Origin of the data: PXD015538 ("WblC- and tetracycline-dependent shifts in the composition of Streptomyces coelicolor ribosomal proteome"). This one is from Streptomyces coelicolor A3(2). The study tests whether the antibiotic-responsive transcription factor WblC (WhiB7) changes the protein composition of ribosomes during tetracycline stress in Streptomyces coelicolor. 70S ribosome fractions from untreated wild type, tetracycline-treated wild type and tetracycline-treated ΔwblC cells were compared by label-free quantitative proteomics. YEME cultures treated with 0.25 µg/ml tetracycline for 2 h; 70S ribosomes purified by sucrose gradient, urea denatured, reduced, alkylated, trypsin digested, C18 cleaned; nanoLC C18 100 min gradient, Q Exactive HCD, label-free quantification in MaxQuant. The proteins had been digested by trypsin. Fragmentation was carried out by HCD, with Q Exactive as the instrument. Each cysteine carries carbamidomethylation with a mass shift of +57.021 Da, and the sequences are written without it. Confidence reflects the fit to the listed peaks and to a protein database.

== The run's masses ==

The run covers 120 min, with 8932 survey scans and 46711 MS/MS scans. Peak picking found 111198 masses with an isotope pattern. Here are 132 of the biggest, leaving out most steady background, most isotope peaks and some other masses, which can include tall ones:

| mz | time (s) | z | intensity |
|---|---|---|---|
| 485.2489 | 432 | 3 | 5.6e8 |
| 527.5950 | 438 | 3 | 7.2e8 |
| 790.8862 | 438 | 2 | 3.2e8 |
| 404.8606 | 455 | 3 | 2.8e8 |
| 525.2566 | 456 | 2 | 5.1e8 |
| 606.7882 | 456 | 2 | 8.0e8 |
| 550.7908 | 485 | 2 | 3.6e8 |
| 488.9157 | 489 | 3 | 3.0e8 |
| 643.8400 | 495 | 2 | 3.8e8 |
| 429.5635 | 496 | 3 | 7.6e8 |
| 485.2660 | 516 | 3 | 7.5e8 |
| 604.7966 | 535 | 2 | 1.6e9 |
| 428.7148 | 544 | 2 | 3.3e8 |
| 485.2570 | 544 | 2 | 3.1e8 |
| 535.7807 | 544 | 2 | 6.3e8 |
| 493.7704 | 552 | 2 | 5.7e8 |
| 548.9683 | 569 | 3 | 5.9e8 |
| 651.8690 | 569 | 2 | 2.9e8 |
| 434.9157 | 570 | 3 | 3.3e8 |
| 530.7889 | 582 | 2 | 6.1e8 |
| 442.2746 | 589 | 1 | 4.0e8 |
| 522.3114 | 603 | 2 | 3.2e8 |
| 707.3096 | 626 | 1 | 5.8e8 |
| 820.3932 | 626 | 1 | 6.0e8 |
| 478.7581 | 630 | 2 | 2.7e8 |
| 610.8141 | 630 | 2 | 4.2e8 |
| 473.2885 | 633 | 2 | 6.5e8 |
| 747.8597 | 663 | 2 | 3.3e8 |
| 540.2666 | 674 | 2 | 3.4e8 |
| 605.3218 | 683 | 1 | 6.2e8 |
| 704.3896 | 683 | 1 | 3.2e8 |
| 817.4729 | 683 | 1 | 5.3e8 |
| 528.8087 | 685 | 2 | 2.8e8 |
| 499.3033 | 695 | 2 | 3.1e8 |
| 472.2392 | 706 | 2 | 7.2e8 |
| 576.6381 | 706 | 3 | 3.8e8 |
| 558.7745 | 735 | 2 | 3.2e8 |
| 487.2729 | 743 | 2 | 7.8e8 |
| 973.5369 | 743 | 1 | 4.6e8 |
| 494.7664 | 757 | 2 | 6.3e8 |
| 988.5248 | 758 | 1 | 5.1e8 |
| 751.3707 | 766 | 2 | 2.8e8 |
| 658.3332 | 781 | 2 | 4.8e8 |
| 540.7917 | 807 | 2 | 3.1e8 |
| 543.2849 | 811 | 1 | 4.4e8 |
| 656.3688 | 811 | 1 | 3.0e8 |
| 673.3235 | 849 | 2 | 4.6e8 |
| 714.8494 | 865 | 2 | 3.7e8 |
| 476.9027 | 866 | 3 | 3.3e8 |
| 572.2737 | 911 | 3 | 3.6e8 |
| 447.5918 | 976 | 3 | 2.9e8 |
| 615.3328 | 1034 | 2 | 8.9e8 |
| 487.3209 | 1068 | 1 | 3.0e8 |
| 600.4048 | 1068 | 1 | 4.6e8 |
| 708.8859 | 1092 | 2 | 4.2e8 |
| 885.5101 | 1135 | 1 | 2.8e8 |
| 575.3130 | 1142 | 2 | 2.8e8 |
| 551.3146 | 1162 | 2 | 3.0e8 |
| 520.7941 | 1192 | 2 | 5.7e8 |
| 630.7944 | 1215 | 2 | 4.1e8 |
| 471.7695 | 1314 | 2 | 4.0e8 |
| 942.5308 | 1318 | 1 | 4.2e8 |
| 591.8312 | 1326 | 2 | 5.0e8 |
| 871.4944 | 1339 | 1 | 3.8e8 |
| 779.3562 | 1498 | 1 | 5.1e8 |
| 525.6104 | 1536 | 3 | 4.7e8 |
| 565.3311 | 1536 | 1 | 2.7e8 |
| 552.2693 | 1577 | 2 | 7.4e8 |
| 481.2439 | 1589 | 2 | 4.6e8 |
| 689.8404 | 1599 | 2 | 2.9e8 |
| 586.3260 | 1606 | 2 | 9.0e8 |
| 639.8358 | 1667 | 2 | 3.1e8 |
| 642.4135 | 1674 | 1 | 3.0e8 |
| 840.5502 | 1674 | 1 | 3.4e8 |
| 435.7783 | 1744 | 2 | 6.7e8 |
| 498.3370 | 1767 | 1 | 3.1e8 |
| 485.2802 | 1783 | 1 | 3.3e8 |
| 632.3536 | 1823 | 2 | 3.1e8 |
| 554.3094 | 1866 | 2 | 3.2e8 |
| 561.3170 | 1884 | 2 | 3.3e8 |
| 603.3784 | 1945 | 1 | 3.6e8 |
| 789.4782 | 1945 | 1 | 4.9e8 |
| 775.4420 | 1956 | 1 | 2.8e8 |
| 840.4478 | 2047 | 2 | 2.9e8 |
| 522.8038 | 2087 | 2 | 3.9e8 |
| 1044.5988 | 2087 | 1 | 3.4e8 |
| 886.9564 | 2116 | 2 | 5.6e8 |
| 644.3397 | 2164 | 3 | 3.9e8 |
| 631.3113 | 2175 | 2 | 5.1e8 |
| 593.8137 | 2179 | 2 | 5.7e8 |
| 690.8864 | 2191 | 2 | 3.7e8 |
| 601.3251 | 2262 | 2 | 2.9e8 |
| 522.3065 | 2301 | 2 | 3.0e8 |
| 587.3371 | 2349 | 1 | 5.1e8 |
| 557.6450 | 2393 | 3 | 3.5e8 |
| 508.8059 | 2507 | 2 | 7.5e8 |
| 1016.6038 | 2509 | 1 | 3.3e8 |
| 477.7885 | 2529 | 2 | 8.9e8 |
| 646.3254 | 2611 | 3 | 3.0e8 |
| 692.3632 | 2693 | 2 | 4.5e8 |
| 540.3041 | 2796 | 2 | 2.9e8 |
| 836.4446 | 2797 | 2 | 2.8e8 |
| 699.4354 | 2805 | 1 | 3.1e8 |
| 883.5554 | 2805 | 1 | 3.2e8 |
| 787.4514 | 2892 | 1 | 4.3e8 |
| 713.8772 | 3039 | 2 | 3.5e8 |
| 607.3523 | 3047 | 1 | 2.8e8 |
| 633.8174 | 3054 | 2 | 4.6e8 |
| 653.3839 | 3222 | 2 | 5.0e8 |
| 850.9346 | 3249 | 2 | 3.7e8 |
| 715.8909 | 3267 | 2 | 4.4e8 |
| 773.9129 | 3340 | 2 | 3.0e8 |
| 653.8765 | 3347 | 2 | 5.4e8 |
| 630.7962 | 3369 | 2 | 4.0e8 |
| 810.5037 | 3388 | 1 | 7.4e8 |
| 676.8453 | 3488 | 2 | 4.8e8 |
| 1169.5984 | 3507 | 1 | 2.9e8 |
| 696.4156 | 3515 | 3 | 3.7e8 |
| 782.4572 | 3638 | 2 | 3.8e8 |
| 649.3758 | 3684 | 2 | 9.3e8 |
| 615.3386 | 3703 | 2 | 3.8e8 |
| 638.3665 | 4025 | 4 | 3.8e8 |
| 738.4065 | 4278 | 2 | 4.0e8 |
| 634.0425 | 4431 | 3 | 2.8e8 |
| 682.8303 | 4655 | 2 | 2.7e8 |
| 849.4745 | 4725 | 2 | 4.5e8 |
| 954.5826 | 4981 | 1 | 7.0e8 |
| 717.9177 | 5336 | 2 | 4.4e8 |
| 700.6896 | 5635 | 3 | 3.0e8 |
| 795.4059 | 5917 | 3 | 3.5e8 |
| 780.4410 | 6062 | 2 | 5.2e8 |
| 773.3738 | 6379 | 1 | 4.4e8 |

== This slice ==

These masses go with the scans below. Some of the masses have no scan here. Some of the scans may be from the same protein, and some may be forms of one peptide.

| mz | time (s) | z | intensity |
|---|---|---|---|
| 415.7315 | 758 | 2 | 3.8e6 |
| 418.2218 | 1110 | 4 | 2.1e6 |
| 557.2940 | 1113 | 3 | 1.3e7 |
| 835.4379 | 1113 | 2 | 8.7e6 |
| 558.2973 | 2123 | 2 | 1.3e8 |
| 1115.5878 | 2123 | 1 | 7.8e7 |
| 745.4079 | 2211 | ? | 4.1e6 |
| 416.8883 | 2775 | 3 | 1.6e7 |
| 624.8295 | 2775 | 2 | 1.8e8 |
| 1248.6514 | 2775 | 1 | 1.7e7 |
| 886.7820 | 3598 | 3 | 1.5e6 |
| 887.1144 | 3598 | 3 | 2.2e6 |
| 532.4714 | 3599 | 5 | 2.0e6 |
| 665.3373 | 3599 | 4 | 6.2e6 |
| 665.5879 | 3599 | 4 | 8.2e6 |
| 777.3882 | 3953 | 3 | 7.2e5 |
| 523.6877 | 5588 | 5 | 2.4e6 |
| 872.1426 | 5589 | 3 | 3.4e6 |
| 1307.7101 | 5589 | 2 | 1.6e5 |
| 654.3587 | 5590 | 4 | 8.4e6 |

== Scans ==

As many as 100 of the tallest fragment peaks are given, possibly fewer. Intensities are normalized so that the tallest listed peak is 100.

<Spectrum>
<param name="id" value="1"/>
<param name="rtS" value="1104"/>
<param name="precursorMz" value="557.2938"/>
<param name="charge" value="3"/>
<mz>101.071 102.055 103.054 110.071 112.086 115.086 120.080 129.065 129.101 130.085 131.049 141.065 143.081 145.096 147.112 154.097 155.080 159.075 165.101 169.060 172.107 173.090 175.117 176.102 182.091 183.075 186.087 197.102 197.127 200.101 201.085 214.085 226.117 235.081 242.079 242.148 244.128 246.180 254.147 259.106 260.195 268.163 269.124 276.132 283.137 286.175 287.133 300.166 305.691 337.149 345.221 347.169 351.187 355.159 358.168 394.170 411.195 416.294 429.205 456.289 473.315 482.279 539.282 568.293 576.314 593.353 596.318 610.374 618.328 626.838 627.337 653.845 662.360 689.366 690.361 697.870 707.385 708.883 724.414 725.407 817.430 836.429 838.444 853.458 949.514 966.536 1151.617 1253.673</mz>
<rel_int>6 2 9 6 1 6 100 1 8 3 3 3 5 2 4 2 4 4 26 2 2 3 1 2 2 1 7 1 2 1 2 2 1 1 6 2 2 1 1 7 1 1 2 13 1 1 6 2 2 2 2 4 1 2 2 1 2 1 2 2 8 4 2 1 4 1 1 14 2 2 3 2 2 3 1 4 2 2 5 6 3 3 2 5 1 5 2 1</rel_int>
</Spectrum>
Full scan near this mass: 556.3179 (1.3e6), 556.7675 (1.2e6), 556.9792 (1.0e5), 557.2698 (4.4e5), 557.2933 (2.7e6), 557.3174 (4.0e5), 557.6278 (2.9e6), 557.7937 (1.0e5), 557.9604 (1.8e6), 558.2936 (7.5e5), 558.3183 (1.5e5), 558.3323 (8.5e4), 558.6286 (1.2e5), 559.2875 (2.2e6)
Candidate: FQAATGQLENHGRLK
Certainty: confident
Protein: Large ribosomal subunit protein uL29 (rpmC, Q9L0D2)
Annotated peaks: 101.071 -> Q immonium | 102.055 -> E immonium | 110.071 -> H immonium | 112.086 -> R-NH3 immonium | 115.086 -> int. AA-CO | 120.080 -> F immonium | 129.101 -> y1-H2O | 130.085 -> y1-NH3 | 141.065 -> int. TG-H2O | 143.081 -> int. AA | 145.096 -> int. AT-CO | 147.112 -> y1 | 155.080 -> int. AT-H2O | 159.075 -> int. TG | 172.107 -> int. QA-CO | 173.090 -> int. AT | 186.087 -> int. GQ | 200.101 -> int. QA | 226.117 -> int. AAT-H2O | 242.148 -> int. QL | 244.128 -> int. AAT | 259.106 -> b2-NH3 | 260.195 -> y2 | 269.124 -> int. TGQ-H2O | 276.132 -> b2 | 287.133 -> int. TGQ | 305.691 -> y5²⁺ | 347.169 -> b3 | 351.187 -> int. HGR | 358.168 -> int. ATGQ | 416.294 -> y3 | 456.289 -> y4-NH3 | 473.315 -> y4 | 576.314 -> y10²⁺ | 593.353 -> y5-NH3 | 610.374 -> y5 | 618.328 -> y11-NH3²⁺ | 626.838 -> y11²⁺ | 627.337 -> y11²⁺ M+1 | 653.845 -> y12-NH3²⁺ | 662.360 -> y12²⁺ | 689.366 -> y13-NH3²⁺ | 697.870 -> y13²⁺ | 707.385 -> y6-NH3 | 724.414 -> y6 | 836.429 -> y7-NH3 | 853.458 -> y7 | 949.514 -> y8-NH3 | 966.536 -> y8 | 1151.617 -> y10

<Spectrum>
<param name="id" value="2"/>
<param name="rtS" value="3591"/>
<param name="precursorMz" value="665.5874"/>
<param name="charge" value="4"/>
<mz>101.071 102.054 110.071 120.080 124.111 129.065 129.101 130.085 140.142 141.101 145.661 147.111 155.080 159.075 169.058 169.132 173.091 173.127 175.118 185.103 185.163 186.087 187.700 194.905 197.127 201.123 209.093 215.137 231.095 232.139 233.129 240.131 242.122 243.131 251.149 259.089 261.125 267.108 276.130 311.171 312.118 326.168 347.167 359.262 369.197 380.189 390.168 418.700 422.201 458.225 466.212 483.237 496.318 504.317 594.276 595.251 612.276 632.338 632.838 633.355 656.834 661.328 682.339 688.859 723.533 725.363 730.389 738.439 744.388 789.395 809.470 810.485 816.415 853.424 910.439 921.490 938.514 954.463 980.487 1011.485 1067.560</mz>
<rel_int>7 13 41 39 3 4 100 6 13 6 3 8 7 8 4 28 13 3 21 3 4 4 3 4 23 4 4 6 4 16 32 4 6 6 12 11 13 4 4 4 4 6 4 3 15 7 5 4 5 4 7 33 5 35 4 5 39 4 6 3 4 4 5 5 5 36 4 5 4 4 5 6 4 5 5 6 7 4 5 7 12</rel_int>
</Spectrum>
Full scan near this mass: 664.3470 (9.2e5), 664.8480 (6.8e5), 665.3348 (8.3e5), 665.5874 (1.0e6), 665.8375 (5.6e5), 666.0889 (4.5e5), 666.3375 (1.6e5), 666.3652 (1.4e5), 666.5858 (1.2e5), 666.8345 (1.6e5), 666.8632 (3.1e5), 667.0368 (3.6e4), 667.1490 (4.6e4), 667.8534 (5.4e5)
Candidate: EAKEELFNLRFQAATGQLENHGR isolated at M+1
Certainty: tentative
Next best: EAKEELFN[Deamidated]LRFQAATGQLENHGR (doubtful); EAKEELFNLRFQ[Deamidated]AATGQLENHGR (doubtful)
The 1 Da shift has two readings: isotope or deamidation.
Protein: Large ribosomal subunit protein uL29 (rpmC, Q9L0D2)
Annotated peaks (top candidate): 101.071 -> Q immonium | 102.054 -> a1 | 110.071 -> H immonium | 120.080 -> F immonium | 173.091 -> a2 | 175.118 -> y1 | 185.103 -> y3²⁺ | 232.139 -> y2 | 242.122 -> y4²⁺ | 311.171 -> b3-H2O | 347.167 -> int. FQA | 369.197 -> y3 | 418.700 -> y7-NH3²⁺ | 458.225 -> b4 | 466.212 -> y4-NH3 | 483.237 -> y4 | 594.276 -> y5-H2O | 595.251 -> y5-NH3 | 612.276 -> y5 | 682.339 -> b6-H2O | 725.363 -> y6 | 744.388 -> b12-H2O²⁺ | 853.424 -> y7 | 910.439 -> y8 | 1011.485 -> y9

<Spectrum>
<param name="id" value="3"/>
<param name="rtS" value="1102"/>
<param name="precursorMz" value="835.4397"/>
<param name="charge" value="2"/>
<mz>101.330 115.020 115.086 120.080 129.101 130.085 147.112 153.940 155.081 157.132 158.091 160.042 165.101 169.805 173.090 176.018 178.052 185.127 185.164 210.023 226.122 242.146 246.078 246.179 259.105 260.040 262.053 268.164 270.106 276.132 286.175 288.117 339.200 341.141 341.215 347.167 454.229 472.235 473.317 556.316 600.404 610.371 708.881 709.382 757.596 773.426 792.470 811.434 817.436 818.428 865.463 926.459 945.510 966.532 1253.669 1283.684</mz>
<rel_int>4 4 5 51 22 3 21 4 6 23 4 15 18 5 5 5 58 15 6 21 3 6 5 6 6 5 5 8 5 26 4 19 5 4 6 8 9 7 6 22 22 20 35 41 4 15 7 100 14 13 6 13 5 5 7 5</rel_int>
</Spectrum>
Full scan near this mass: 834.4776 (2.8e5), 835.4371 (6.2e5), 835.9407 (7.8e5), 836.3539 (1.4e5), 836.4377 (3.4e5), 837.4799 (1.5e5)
The same neutral mass as scan 1, at another charge and at about the same time. Recurring here: scan 1's b2, b3, y1, y4, y5 and y8.
Candidate: FQAATGQLENHGRLK
Certainty: confident
Protein: Large ribosomal subunit protein uL29 (rpmC, Q9L0D2)
Annotated peaks: 120.080 -> F immonium | 129.101 -> y1-H2O | 130.085 -> y1-NH3 | 147.112 -> y1 | 259.105 -> b2-NH3 | 276.132 -> b2 | 347.167 -> b3 | 473.317 -> y4 | 610.371 -> y5 | 966.532 -> y8

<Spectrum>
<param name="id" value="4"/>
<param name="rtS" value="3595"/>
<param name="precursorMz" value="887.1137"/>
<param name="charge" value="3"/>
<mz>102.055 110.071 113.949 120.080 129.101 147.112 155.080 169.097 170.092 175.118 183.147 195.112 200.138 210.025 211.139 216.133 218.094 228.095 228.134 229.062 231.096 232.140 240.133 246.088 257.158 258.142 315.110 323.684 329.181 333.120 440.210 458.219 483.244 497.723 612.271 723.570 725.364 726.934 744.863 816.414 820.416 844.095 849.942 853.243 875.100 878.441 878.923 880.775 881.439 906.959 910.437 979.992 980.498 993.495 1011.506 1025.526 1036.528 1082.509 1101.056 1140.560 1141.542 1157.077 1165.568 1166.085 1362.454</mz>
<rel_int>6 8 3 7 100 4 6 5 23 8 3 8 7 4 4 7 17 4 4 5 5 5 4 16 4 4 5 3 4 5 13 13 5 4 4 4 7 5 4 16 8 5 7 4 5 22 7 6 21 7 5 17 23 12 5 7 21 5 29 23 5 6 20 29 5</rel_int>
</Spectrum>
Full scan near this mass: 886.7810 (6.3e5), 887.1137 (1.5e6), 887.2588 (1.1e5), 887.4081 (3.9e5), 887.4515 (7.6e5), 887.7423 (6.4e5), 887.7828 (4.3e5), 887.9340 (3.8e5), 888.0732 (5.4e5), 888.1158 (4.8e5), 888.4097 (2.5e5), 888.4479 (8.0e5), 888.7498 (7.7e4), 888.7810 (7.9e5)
Candidate: EAKEELFNLRFQAATGQLENHGR isolated at M+1
Certainty: fairly confident
Protein: Large ribosomal subunit protein uL29 (rpmC, Q9L0D2)
Annotated peaks: 102.055 -> a1 | 110.071 -> H immonium | 120.080 -> F immonium | 175.118 -> y1 | 232.140 -> y2 | 329.181 -> b3 | 440.210 -> b4-H2O | 458.219 -> b4 | 483.244 -> y4 | 612.271 -> y5 | 725.364 -> y6 | 744.863 -> b12-NH3²⁺ | 880.775 -> precursor-H2O³⁺ | 910.437 -> y8 | 979.992 -> y17²⁺ | 980.498 -> y17²⁺ M+1 | 993.495 -> y9-H2O | 1011.506 -> y9 | 1036.528 -> y18²⁺ | 1082.509 -> y10 | 1101.056 -> y19²⁺ | 1157.077 -> y20-NH3²⁺ | 1165.568 -> y20²⁺

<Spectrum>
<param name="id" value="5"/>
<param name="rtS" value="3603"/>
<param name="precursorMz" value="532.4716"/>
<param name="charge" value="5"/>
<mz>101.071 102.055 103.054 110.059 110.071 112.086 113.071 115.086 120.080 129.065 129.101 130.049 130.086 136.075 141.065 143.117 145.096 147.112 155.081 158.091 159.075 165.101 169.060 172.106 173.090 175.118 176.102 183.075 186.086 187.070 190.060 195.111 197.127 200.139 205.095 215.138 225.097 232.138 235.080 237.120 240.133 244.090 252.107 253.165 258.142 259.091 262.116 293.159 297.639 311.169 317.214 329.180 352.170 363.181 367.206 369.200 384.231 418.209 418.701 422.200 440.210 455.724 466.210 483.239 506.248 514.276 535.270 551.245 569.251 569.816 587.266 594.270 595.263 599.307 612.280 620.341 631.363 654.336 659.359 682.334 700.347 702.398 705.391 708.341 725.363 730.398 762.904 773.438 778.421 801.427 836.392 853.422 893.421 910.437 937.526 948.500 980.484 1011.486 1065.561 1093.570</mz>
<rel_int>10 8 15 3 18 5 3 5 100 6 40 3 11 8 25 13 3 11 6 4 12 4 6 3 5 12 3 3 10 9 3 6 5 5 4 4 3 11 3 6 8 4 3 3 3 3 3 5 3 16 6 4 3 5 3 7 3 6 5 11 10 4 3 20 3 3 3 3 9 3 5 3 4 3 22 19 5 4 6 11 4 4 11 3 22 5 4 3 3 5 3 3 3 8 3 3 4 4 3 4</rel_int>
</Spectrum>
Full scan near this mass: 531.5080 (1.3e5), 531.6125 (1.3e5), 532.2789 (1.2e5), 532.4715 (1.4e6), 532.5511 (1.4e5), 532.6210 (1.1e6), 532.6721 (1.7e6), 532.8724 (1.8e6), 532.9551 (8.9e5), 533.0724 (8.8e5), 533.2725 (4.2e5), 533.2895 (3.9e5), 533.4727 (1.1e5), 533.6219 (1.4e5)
Candidate: EAKEELFNLRFQAATGQLENHGR
Certainty: confident
Protein: Large ribosomal subunit protein uL29 (rpmC, Q9L0D2)
Annotated peaks: 101.071 -> Q immonium | 102.055 -> a1 | 110.071 -> H immonium | 112.086 -> R-NH3 immonium | 120.080 -> F immonium | 141.065 -> int. TG-H2O | 158.091 -> y1-NH3 | 159.075 -> int. TG | 173.090 -> a2 | 175.118 -> y1 | 183.075 -> b2-H2O | 186.086 -> int. GQ | 200.139 -> int. AK | 232.138 -> y2 | 240.133 -> int. KE-H2O | 244.090 -> int. EN | 252.107 -> int. NH | 258.142 -> int. KE | 259.091 -> int. EE | 262.116 -> int. FN | 297.639 -> y5-H2O²⁺ | 311.169 -> b3-H2O | 329.180 -> b3 | 352.170 -> y3-NH3 | 363.181 -> y6²⁺ | 369.200 -> y3 | 384.231 -> int. NLR | 418.209 -> y7-H2O²⁺ | 418.701 -> y7-NH3²⁺ | 440.210 -> b4-H2O | 455.724 -> y8²⁺ | 466.210 -> y4-NH3 | 483.239 -> y4 | 506.248 -> y9²⁺ | 569.251 -> b5-H2O | 587.266 -> b5 | 594.270 -> y5-H2O | 612.280 -> y5 | 682.334 -> b6-H2O | 700.347 -> b6 | 708.341 -> y6-NH3 | 725.363 -> y6 | 836.392 -> y7-NH3 | 853.422 -> y7 | 893.421 -> y8-NH3 | 910.437 -> y8 | 1011.486 -> y9

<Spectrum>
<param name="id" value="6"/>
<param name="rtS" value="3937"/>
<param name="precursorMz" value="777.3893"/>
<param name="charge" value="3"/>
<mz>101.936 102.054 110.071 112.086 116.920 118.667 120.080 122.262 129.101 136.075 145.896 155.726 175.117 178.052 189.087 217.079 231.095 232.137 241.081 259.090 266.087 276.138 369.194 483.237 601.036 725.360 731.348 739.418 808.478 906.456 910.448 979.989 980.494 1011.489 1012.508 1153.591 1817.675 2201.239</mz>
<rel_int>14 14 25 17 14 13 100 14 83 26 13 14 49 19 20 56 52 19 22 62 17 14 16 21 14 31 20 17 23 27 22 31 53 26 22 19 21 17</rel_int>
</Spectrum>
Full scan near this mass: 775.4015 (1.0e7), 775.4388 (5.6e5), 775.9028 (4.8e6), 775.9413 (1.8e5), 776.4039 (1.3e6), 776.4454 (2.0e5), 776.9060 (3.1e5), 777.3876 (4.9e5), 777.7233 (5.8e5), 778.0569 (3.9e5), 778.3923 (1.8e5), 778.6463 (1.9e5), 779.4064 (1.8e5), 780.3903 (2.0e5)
Compared with scan 5, this peptide measures about 328.18 Da lighter. Recurring here: scan 5's y1, y2, y3, y4, y6, y8 and y9. Moved by the same mass: that scan's b5 to 259.090 (b2 here).
Candidate: EELFNLRFQAATGQLENHGR
Certainty: confident
Protein: Large ribosomal subunit protein uL29 (rpmC, Q9L0D2)
Annotated peaks: 102.054 -> a1 | 110.071 -> H immonium | 112.086 -> R-NH3 immonium | 120.080 -> F immonium | 175.117 -> y1 | 231.095 -> a2 | 232.137 -> y2 | 241.081 -> b2-H2O | 259.090 -> b2 | 369.194 -> y3 | 483.237 -> y4 | 725.360 -> y6 | 906.456 -> y16²⁺ | 910.448 -> y8 | 979.989 -> y17²⁺ | 980.494 -> y17²⁺ M+1 | 1011.489 -> y9

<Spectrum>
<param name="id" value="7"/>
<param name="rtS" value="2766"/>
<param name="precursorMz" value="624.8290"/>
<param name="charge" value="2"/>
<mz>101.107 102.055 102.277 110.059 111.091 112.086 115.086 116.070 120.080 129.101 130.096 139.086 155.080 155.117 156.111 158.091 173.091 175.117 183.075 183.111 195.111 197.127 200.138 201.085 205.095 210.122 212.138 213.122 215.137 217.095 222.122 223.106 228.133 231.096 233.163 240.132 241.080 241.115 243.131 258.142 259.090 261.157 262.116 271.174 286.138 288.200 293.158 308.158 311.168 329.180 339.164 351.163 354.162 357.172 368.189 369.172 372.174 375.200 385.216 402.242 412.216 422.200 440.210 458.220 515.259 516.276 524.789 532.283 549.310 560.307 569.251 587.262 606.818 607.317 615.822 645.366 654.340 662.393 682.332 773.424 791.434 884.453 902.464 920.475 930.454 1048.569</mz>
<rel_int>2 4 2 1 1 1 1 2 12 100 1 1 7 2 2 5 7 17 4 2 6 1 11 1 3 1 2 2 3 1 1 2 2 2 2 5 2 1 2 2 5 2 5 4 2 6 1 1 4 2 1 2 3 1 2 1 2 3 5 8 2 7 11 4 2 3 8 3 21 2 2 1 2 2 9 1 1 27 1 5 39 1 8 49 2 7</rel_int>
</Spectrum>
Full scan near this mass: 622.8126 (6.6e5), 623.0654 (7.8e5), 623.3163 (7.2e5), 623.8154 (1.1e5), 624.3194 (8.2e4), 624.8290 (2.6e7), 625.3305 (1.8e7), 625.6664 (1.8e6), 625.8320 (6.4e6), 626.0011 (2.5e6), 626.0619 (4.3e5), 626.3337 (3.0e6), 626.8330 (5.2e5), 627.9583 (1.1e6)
Against scan 5, the neutral mass is about 1409.68 Da lighter. Recurring here: that scan's b3, b5 and y1.
Candidate: EAKEELFNLR
Certainty: confident
Protein: Large ribosomal subunit protein uL29 (rpmC, Q9L0D2)
Annotated peaks: 101.107 -> K immonium | 102.055 -> a1 | 112.086 -> R-NH3 immonium | 120.080 -> F immonium | 158.091 -> y1-NH3 | 173.091 -> a2 | 175.117 -> y1 | 183.075 -> b2-H2O | 200.138 -> int. AK | 201.085 -> b2 | 215.137 -> int. EL-CO | 228.133 -> int. NL | 231.096 -> int. EE-CO | 233.163 -> int. LF-CO | 240.132 -> int. KE-H2O | 241.080 -> int. EE-H2O | 243.131 -> int. EL | 258.142 -> int. KE | 259.090 -> int. EE | 261.157 -> int. LF | 262.116 -> int. FN | 271.174 -> y2-NH3 | 288.200 -> y2 | 311.168 -> b3-H2O | 329.180 -> b3 | 354.162 -> int. EEL-H2O | 372.174 -> int. EEL | 375.200 -> int. LFN | 385.216 -> y3-NH3 | 402.242 -> y3 | 440.210 -> b4-H2O | 458.220 -> b4 | 516.276 -> y8-NH3²⁺ | 524.789 -> y8²⁺ | 532.283 -> y4-NH3 | 549.310 -> y4 | 560.307 -> y9²⁺ | 569.251 -> b5-H2O | 587.262 -> b5 | 615.822 -> precursor-H2O²⁺ | 645.366 -> y5-NH3 | 662.393 -> y5 | 682.332 -> b6-H2O | 773.424 -> y6-H2O | 791.434 -> y6 | 902.464 -> y7-H2O | 920.475 -> y7 | 1048.569 -> y8

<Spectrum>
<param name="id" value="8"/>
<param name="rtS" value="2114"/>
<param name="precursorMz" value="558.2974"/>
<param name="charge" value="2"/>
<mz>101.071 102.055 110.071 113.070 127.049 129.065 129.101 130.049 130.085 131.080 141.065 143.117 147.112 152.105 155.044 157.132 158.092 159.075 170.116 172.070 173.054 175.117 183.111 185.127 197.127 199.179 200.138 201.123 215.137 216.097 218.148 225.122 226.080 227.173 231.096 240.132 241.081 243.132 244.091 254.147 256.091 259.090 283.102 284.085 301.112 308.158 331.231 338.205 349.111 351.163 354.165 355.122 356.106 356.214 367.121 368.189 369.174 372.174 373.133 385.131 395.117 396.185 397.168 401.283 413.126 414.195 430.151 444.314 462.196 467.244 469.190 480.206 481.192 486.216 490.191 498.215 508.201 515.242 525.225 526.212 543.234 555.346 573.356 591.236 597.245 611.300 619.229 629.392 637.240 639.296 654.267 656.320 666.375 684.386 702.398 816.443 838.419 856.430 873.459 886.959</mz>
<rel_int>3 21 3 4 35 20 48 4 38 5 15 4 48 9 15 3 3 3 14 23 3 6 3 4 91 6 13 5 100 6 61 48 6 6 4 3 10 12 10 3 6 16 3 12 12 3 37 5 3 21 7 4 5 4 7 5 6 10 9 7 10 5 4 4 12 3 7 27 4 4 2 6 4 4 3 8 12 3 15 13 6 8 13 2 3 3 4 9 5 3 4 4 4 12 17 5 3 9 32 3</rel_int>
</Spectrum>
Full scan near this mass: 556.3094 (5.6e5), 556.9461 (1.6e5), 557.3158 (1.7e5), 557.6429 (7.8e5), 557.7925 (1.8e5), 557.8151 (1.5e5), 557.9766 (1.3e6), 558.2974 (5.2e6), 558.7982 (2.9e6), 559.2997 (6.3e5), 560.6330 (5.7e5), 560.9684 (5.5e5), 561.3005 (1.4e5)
Candidate: ELGNEELLAK
Certainty: confident
Protein: Large ribosomal subunit protein uL29 (rpmC, Q9L0D2)
Annotated peaks: 102.055 -> a1 | 129.101 -> y1-H2O | 130.085 -> y1-NH3 | 147.112 -> y1 | 157.132 -> int. LA-CO | 172.070 -> int. GN | 185.127 -> int. LA | 199.179 -> int. LL-CO | 200.138 -> y2-H2O | 201.123 -> y2-NH3 | 215.137 -> a2 | 216.097 -> int. NE-CO | 218.148 -> y2 | 225.122 -> b2-H2O | 226.080 -> int. NE-H2O | 227.173 -> int. LL | 231.096 -> int. EE-CO | 241.081 -> int. EE-H2O | 243.132 -> b2 | 244.091 -> int. NE | 259.090 -> int. EE | 283.102 -> int. GNE-H2O | 301.112 -> int. GNE | 331.231 -> y3 | 338.205 -> int. ELL-H2O | 354.165 -> int. EEL-H2O | 355.122 -> int. NEE-H2O | 356.214 -> int. ELL | 372.174 -> int. EEL | 373.133 -> int. NEE | 396.185 -> b4-H2O | 397.168 -> b4-NH3 | 414.195 -> b4 | 430.151 -> int. GNEE | 444.314 -> y4 | 486.216 -> int. NEEL | 515.242 -> a5 | 525.225 -> b5-H2O | 526.212 -> b5-NH3 | 543.234 -> b5 | 555.346 -> y5-H2O | 573.356 -> y5 | 654.267 -> b6-H2O | 684.386 -> y6-H2O | 702.398 -> y6 | 816.443 -> y7 | 856.430 -> y8-NH3 | 873.459 -> y8

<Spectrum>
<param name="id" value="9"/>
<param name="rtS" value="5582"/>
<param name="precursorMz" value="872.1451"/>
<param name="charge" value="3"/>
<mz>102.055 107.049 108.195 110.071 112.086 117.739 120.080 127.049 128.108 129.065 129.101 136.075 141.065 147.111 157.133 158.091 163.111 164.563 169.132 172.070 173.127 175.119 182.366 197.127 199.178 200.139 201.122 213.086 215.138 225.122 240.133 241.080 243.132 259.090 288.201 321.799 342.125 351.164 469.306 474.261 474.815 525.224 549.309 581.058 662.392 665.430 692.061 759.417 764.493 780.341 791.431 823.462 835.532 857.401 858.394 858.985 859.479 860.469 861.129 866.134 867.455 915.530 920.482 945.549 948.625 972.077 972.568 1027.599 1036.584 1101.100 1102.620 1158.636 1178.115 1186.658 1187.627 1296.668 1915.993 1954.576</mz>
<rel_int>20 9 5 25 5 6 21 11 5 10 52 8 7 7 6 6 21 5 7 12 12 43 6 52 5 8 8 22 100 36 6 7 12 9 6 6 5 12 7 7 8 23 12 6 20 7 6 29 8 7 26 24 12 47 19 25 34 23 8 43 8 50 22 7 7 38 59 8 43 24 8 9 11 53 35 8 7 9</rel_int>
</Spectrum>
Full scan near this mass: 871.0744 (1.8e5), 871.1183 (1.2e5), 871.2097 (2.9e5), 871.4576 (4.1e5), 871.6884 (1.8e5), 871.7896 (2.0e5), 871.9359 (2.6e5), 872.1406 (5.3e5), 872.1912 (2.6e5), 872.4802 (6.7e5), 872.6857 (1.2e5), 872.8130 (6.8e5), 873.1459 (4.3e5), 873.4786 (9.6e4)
Relative to scan 7, the neutral mass is about 1365.77 Da heavier. The peaks in common include scan 7's y1, y2, y4, y5, y6 and y7.
Candidate: ELGNEELLAKLREAKEELFNLR
Certainty: fairly confident
Protein: Large ribosomal subunit protein uL29 (rpmC, Q9L0D2)
Annotated peaks: 102.055 -> a1 | 112.086 -> R-NH3 immonium | 120.080 -> F immonium | 158.091 -> y1-NH3 | 172.070 -> int. GN | 175.119 -> y1 | 200.139 -> int. AK | 215.138 -> a2 | 225.122 -> b2-H2O | 241.080 -> int. EE-H2O | 243.132 -> b2 | 259.090 -> int. EE | 288.201 -> y2 | 525.224 -> b5-H2O | 549.309 -> y4 | 662.392 -> y5 | 759.417 -> y12²⁺ | 791.431 -> y6 | 823.462 -> y13²⁺ | 858.985 -> y14²⁺ | 866.134 -> precursor-H2O³⁺ | 915.530 -> y15²⁺ | 920.482 -> y7 | 972.077 -> y16²⁺ | 1027.599 -> y17-H2O²⁺ | 1036.584 -> y17²⁺ | 1101.100 -> y18²⁺ | 1178.115 -> y20-NH3²⁺ | 1186.658 -> y20²⁺

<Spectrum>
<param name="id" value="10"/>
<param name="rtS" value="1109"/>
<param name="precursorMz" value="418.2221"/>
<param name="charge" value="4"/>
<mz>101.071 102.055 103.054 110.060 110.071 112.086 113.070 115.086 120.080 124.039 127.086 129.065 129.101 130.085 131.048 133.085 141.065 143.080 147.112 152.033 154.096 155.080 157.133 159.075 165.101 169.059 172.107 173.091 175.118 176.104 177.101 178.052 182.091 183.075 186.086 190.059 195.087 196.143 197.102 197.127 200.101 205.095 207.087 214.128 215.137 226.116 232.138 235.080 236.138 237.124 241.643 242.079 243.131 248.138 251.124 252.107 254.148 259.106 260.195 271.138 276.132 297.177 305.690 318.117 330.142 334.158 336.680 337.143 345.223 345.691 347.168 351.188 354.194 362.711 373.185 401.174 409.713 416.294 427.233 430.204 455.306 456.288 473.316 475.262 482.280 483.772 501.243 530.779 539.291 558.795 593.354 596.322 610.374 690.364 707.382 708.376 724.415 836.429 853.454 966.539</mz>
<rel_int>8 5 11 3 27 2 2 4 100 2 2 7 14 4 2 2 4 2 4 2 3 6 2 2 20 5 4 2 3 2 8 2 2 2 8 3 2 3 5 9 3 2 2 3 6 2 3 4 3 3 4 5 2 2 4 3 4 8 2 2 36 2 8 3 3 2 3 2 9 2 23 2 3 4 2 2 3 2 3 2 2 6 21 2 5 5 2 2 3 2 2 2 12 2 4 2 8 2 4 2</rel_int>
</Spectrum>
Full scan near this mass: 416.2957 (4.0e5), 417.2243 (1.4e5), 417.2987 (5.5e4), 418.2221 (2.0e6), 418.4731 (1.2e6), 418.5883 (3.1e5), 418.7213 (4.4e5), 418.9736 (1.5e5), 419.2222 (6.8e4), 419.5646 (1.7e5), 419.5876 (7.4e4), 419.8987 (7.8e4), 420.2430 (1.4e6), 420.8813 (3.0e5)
The same neutral mass as scan 1, at another charge and at about the same time. The peaks in common include scan 1's y2, y3, y4, y5, y5²⁺, y6, y7 and y8.
Candidate: FQAATGQLENHGRLK
Certainty: confident
Protein: Large ribosomal subunit protein uL29 (rpmC, Q9L0D2)
Annotated peaks: 101.071 -> Q immonium | 102.055 -> E immonium | 110.071 -> H immonium | 112.086 -> R-NH3 immonium | 115.086 -> int. AA-CO | 120.080 -> F immonium | 129.101 -> y1-H2O | 130.085 -> y1-NH3 | 141.065 -> int. TG-H2O | 143.080 -> int. AA | 147.112 -> y1 | 155.080 -> int. AT-H2O | 159.075 -> int. TG | 172.107 -> int. QA-CO | 173.091 -> int. AT | 186.086 -> int. GQ | 195.087 -> int. HG | 200.101 -> int. QA | 214.128 -> int. GR | 215.137 -> int. LE-CO | 243.131 -> int. LE | 248.138 -> a2 | 252.107 -> int. NH | 259.106 -> b2-NH3 | 260.195 -> y2 | 271.138 -> int. QAA | 276.132 -> b2 | 297.177 -> y5-NH3²⁺ | 305.690 -> y5²⁺ | 330.142 -> b3-NH3 | 347.168 -> b3 | 351.188 -> int. HGR | 354.194 -> y6-NH3²⁺ | 362.711 -> y6²⁺ | 401.174 -> b4-NH3 | 416.294 -> y3 | 427.233 -> y7²⁺ | 455.306 -> y4-H2O | 456.288 -> y4-NH3 | 473.316 -> y4 | 475.262 -> y8-NH3²⁺ | 483.772 -> y8²⁺ | 501.243 -> b5-H2O | 539.291 -> y9-NH3²⁺ | 610.374 -> y5 | 707.382 -> y6-NH3 | 724.415 -> y6 | 836.429 -> y7-NH3 | 853.454 -> y7 | 966.539 -> y8

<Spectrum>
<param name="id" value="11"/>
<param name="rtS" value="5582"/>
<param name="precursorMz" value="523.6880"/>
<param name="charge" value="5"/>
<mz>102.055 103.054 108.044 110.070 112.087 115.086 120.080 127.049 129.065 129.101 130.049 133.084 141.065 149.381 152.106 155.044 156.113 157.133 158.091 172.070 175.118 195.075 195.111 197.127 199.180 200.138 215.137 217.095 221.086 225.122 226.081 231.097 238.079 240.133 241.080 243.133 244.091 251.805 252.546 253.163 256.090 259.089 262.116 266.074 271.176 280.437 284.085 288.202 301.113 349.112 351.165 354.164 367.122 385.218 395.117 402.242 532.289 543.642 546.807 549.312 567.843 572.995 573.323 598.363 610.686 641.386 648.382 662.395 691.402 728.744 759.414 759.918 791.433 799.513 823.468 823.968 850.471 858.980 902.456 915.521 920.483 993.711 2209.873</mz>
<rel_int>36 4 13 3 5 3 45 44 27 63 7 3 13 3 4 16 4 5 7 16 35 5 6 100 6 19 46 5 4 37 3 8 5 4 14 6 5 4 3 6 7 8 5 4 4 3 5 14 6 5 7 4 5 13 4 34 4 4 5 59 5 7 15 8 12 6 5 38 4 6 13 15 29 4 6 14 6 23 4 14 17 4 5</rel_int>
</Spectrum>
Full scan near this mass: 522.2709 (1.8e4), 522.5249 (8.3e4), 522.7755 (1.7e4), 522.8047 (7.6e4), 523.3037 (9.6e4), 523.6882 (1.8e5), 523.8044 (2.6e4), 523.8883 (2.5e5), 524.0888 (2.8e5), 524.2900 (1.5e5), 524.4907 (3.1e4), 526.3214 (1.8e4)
Same neutral mass as scan 9, in a different charge state and at about the same time. Recurring here: scan 9's y4, y5, y6, y7, y12²⁺, y13²⁺, y14²⁺ and y15²⁺.
Candidate: ELGNEELLAKLREAKEELFNLR
Certainty: confident
Protein: Large ribosomal subunit protein uL29 (rpmC, Q9L0D2)
Annotated peaks: 102.055 -> a1 | 112.087 -> R-NH3 immonium | 120.080 -> F immonium | 158.091 -> y1-NH3 | 172.070 -> int. GN | 175.118 -> y1 | 200.138 -> int. AK | 215.137 -> a2 | 225.122 -> b2-H2O | 226.081 -> int. NE-H2O | 231.097 -> int. EE-CO | 241.080 -> int. EE-H2O | 243.133 -> b2 | 244.091 -> int. NE | 259.089 -> int. EE | 262.116 -> int. FN | 271.176 -> y2-NH3 | 288.202 -> y2 | 301.113 -> int. GNE | 385.218 -> y3-NH3 | 402.242 -> y3 | 532.289 -> y4-NH3 | 549.312 -> y4 | 572.995 -> y14³⁺ | 610.686 -> y15³⁺ | 648.382 -> y16³⁺ | 662.395 -> y5 | 691.402 -> y17³⁺ | 759.414 -> y12²⁺ | 759.918 -> y12²⁺ M+1 | 791.433 -> y6 | 823.468 -> y13²⁺ | 850.471 -> y14-NH3²⁺ | 858.980 -> y14²⁺ | 902.456 -> y7-H2O | 915.521 -> y15²⁺ | 920.483 -> y7

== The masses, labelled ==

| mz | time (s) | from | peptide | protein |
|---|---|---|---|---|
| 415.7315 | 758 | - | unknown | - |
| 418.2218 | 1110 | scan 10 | FQAATGQLENHGRLK | rpmC |
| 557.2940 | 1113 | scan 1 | FQAATGQLENHGRLK | rpmC |
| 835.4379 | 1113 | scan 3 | FQAATGQLENHGRLK | rpmC |
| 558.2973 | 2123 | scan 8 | ELGNEELLAK | rpmC |
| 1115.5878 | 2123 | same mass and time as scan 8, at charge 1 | ELGNEELLAK | rpmC |
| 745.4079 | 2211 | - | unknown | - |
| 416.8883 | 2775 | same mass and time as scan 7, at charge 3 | EAKEELFNLR | rpmC |
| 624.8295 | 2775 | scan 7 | EAKEELFNLR | rpmC |
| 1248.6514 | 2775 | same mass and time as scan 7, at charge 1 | EAKEELFNLR | rpmC |
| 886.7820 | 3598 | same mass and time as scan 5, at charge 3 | EAKEELFNLRFQAATGQLENHGR | rpmC |
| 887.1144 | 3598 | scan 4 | EAKEELFNLRFQAATGQLENHGR isolated at M+1 | rpmC |
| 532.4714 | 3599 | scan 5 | EAKEELFNLRFQAATGQLENHGR | rpmC |
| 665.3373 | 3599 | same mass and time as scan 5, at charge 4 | EAKEELFNLRFQAATGQLENHGR | rpmC |
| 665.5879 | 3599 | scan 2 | EAKEELFNLRFQAATGQLENHGR isolated at M+1 (uncertain) | rpmC |
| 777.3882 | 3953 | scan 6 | EELFNLRFQAATGQLENHGR | rpmC |
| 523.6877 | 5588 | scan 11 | ELGNEELLAKLREAKEELFNLR | rpmC |
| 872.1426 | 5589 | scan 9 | ELGNEELLAKLREAKEELFNLR | rpmC |
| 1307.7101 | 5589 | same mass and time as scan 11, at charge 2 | ELGNEELLAKLREAKEELFNLR | rpmC |
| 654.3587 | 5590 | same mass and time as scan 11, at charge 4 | ELGNEELLAKLREAKEELFNLR | rpmC |

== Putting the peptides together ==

- Scans 1, 2, 3, 4, 5, 6, 7, 8, 9, 10 and 11: 6 peptides of Large ribosomal subunit protein uL29 (rpmC, Q9L0D2). These scans cover residues 12-48 of its 74 residues.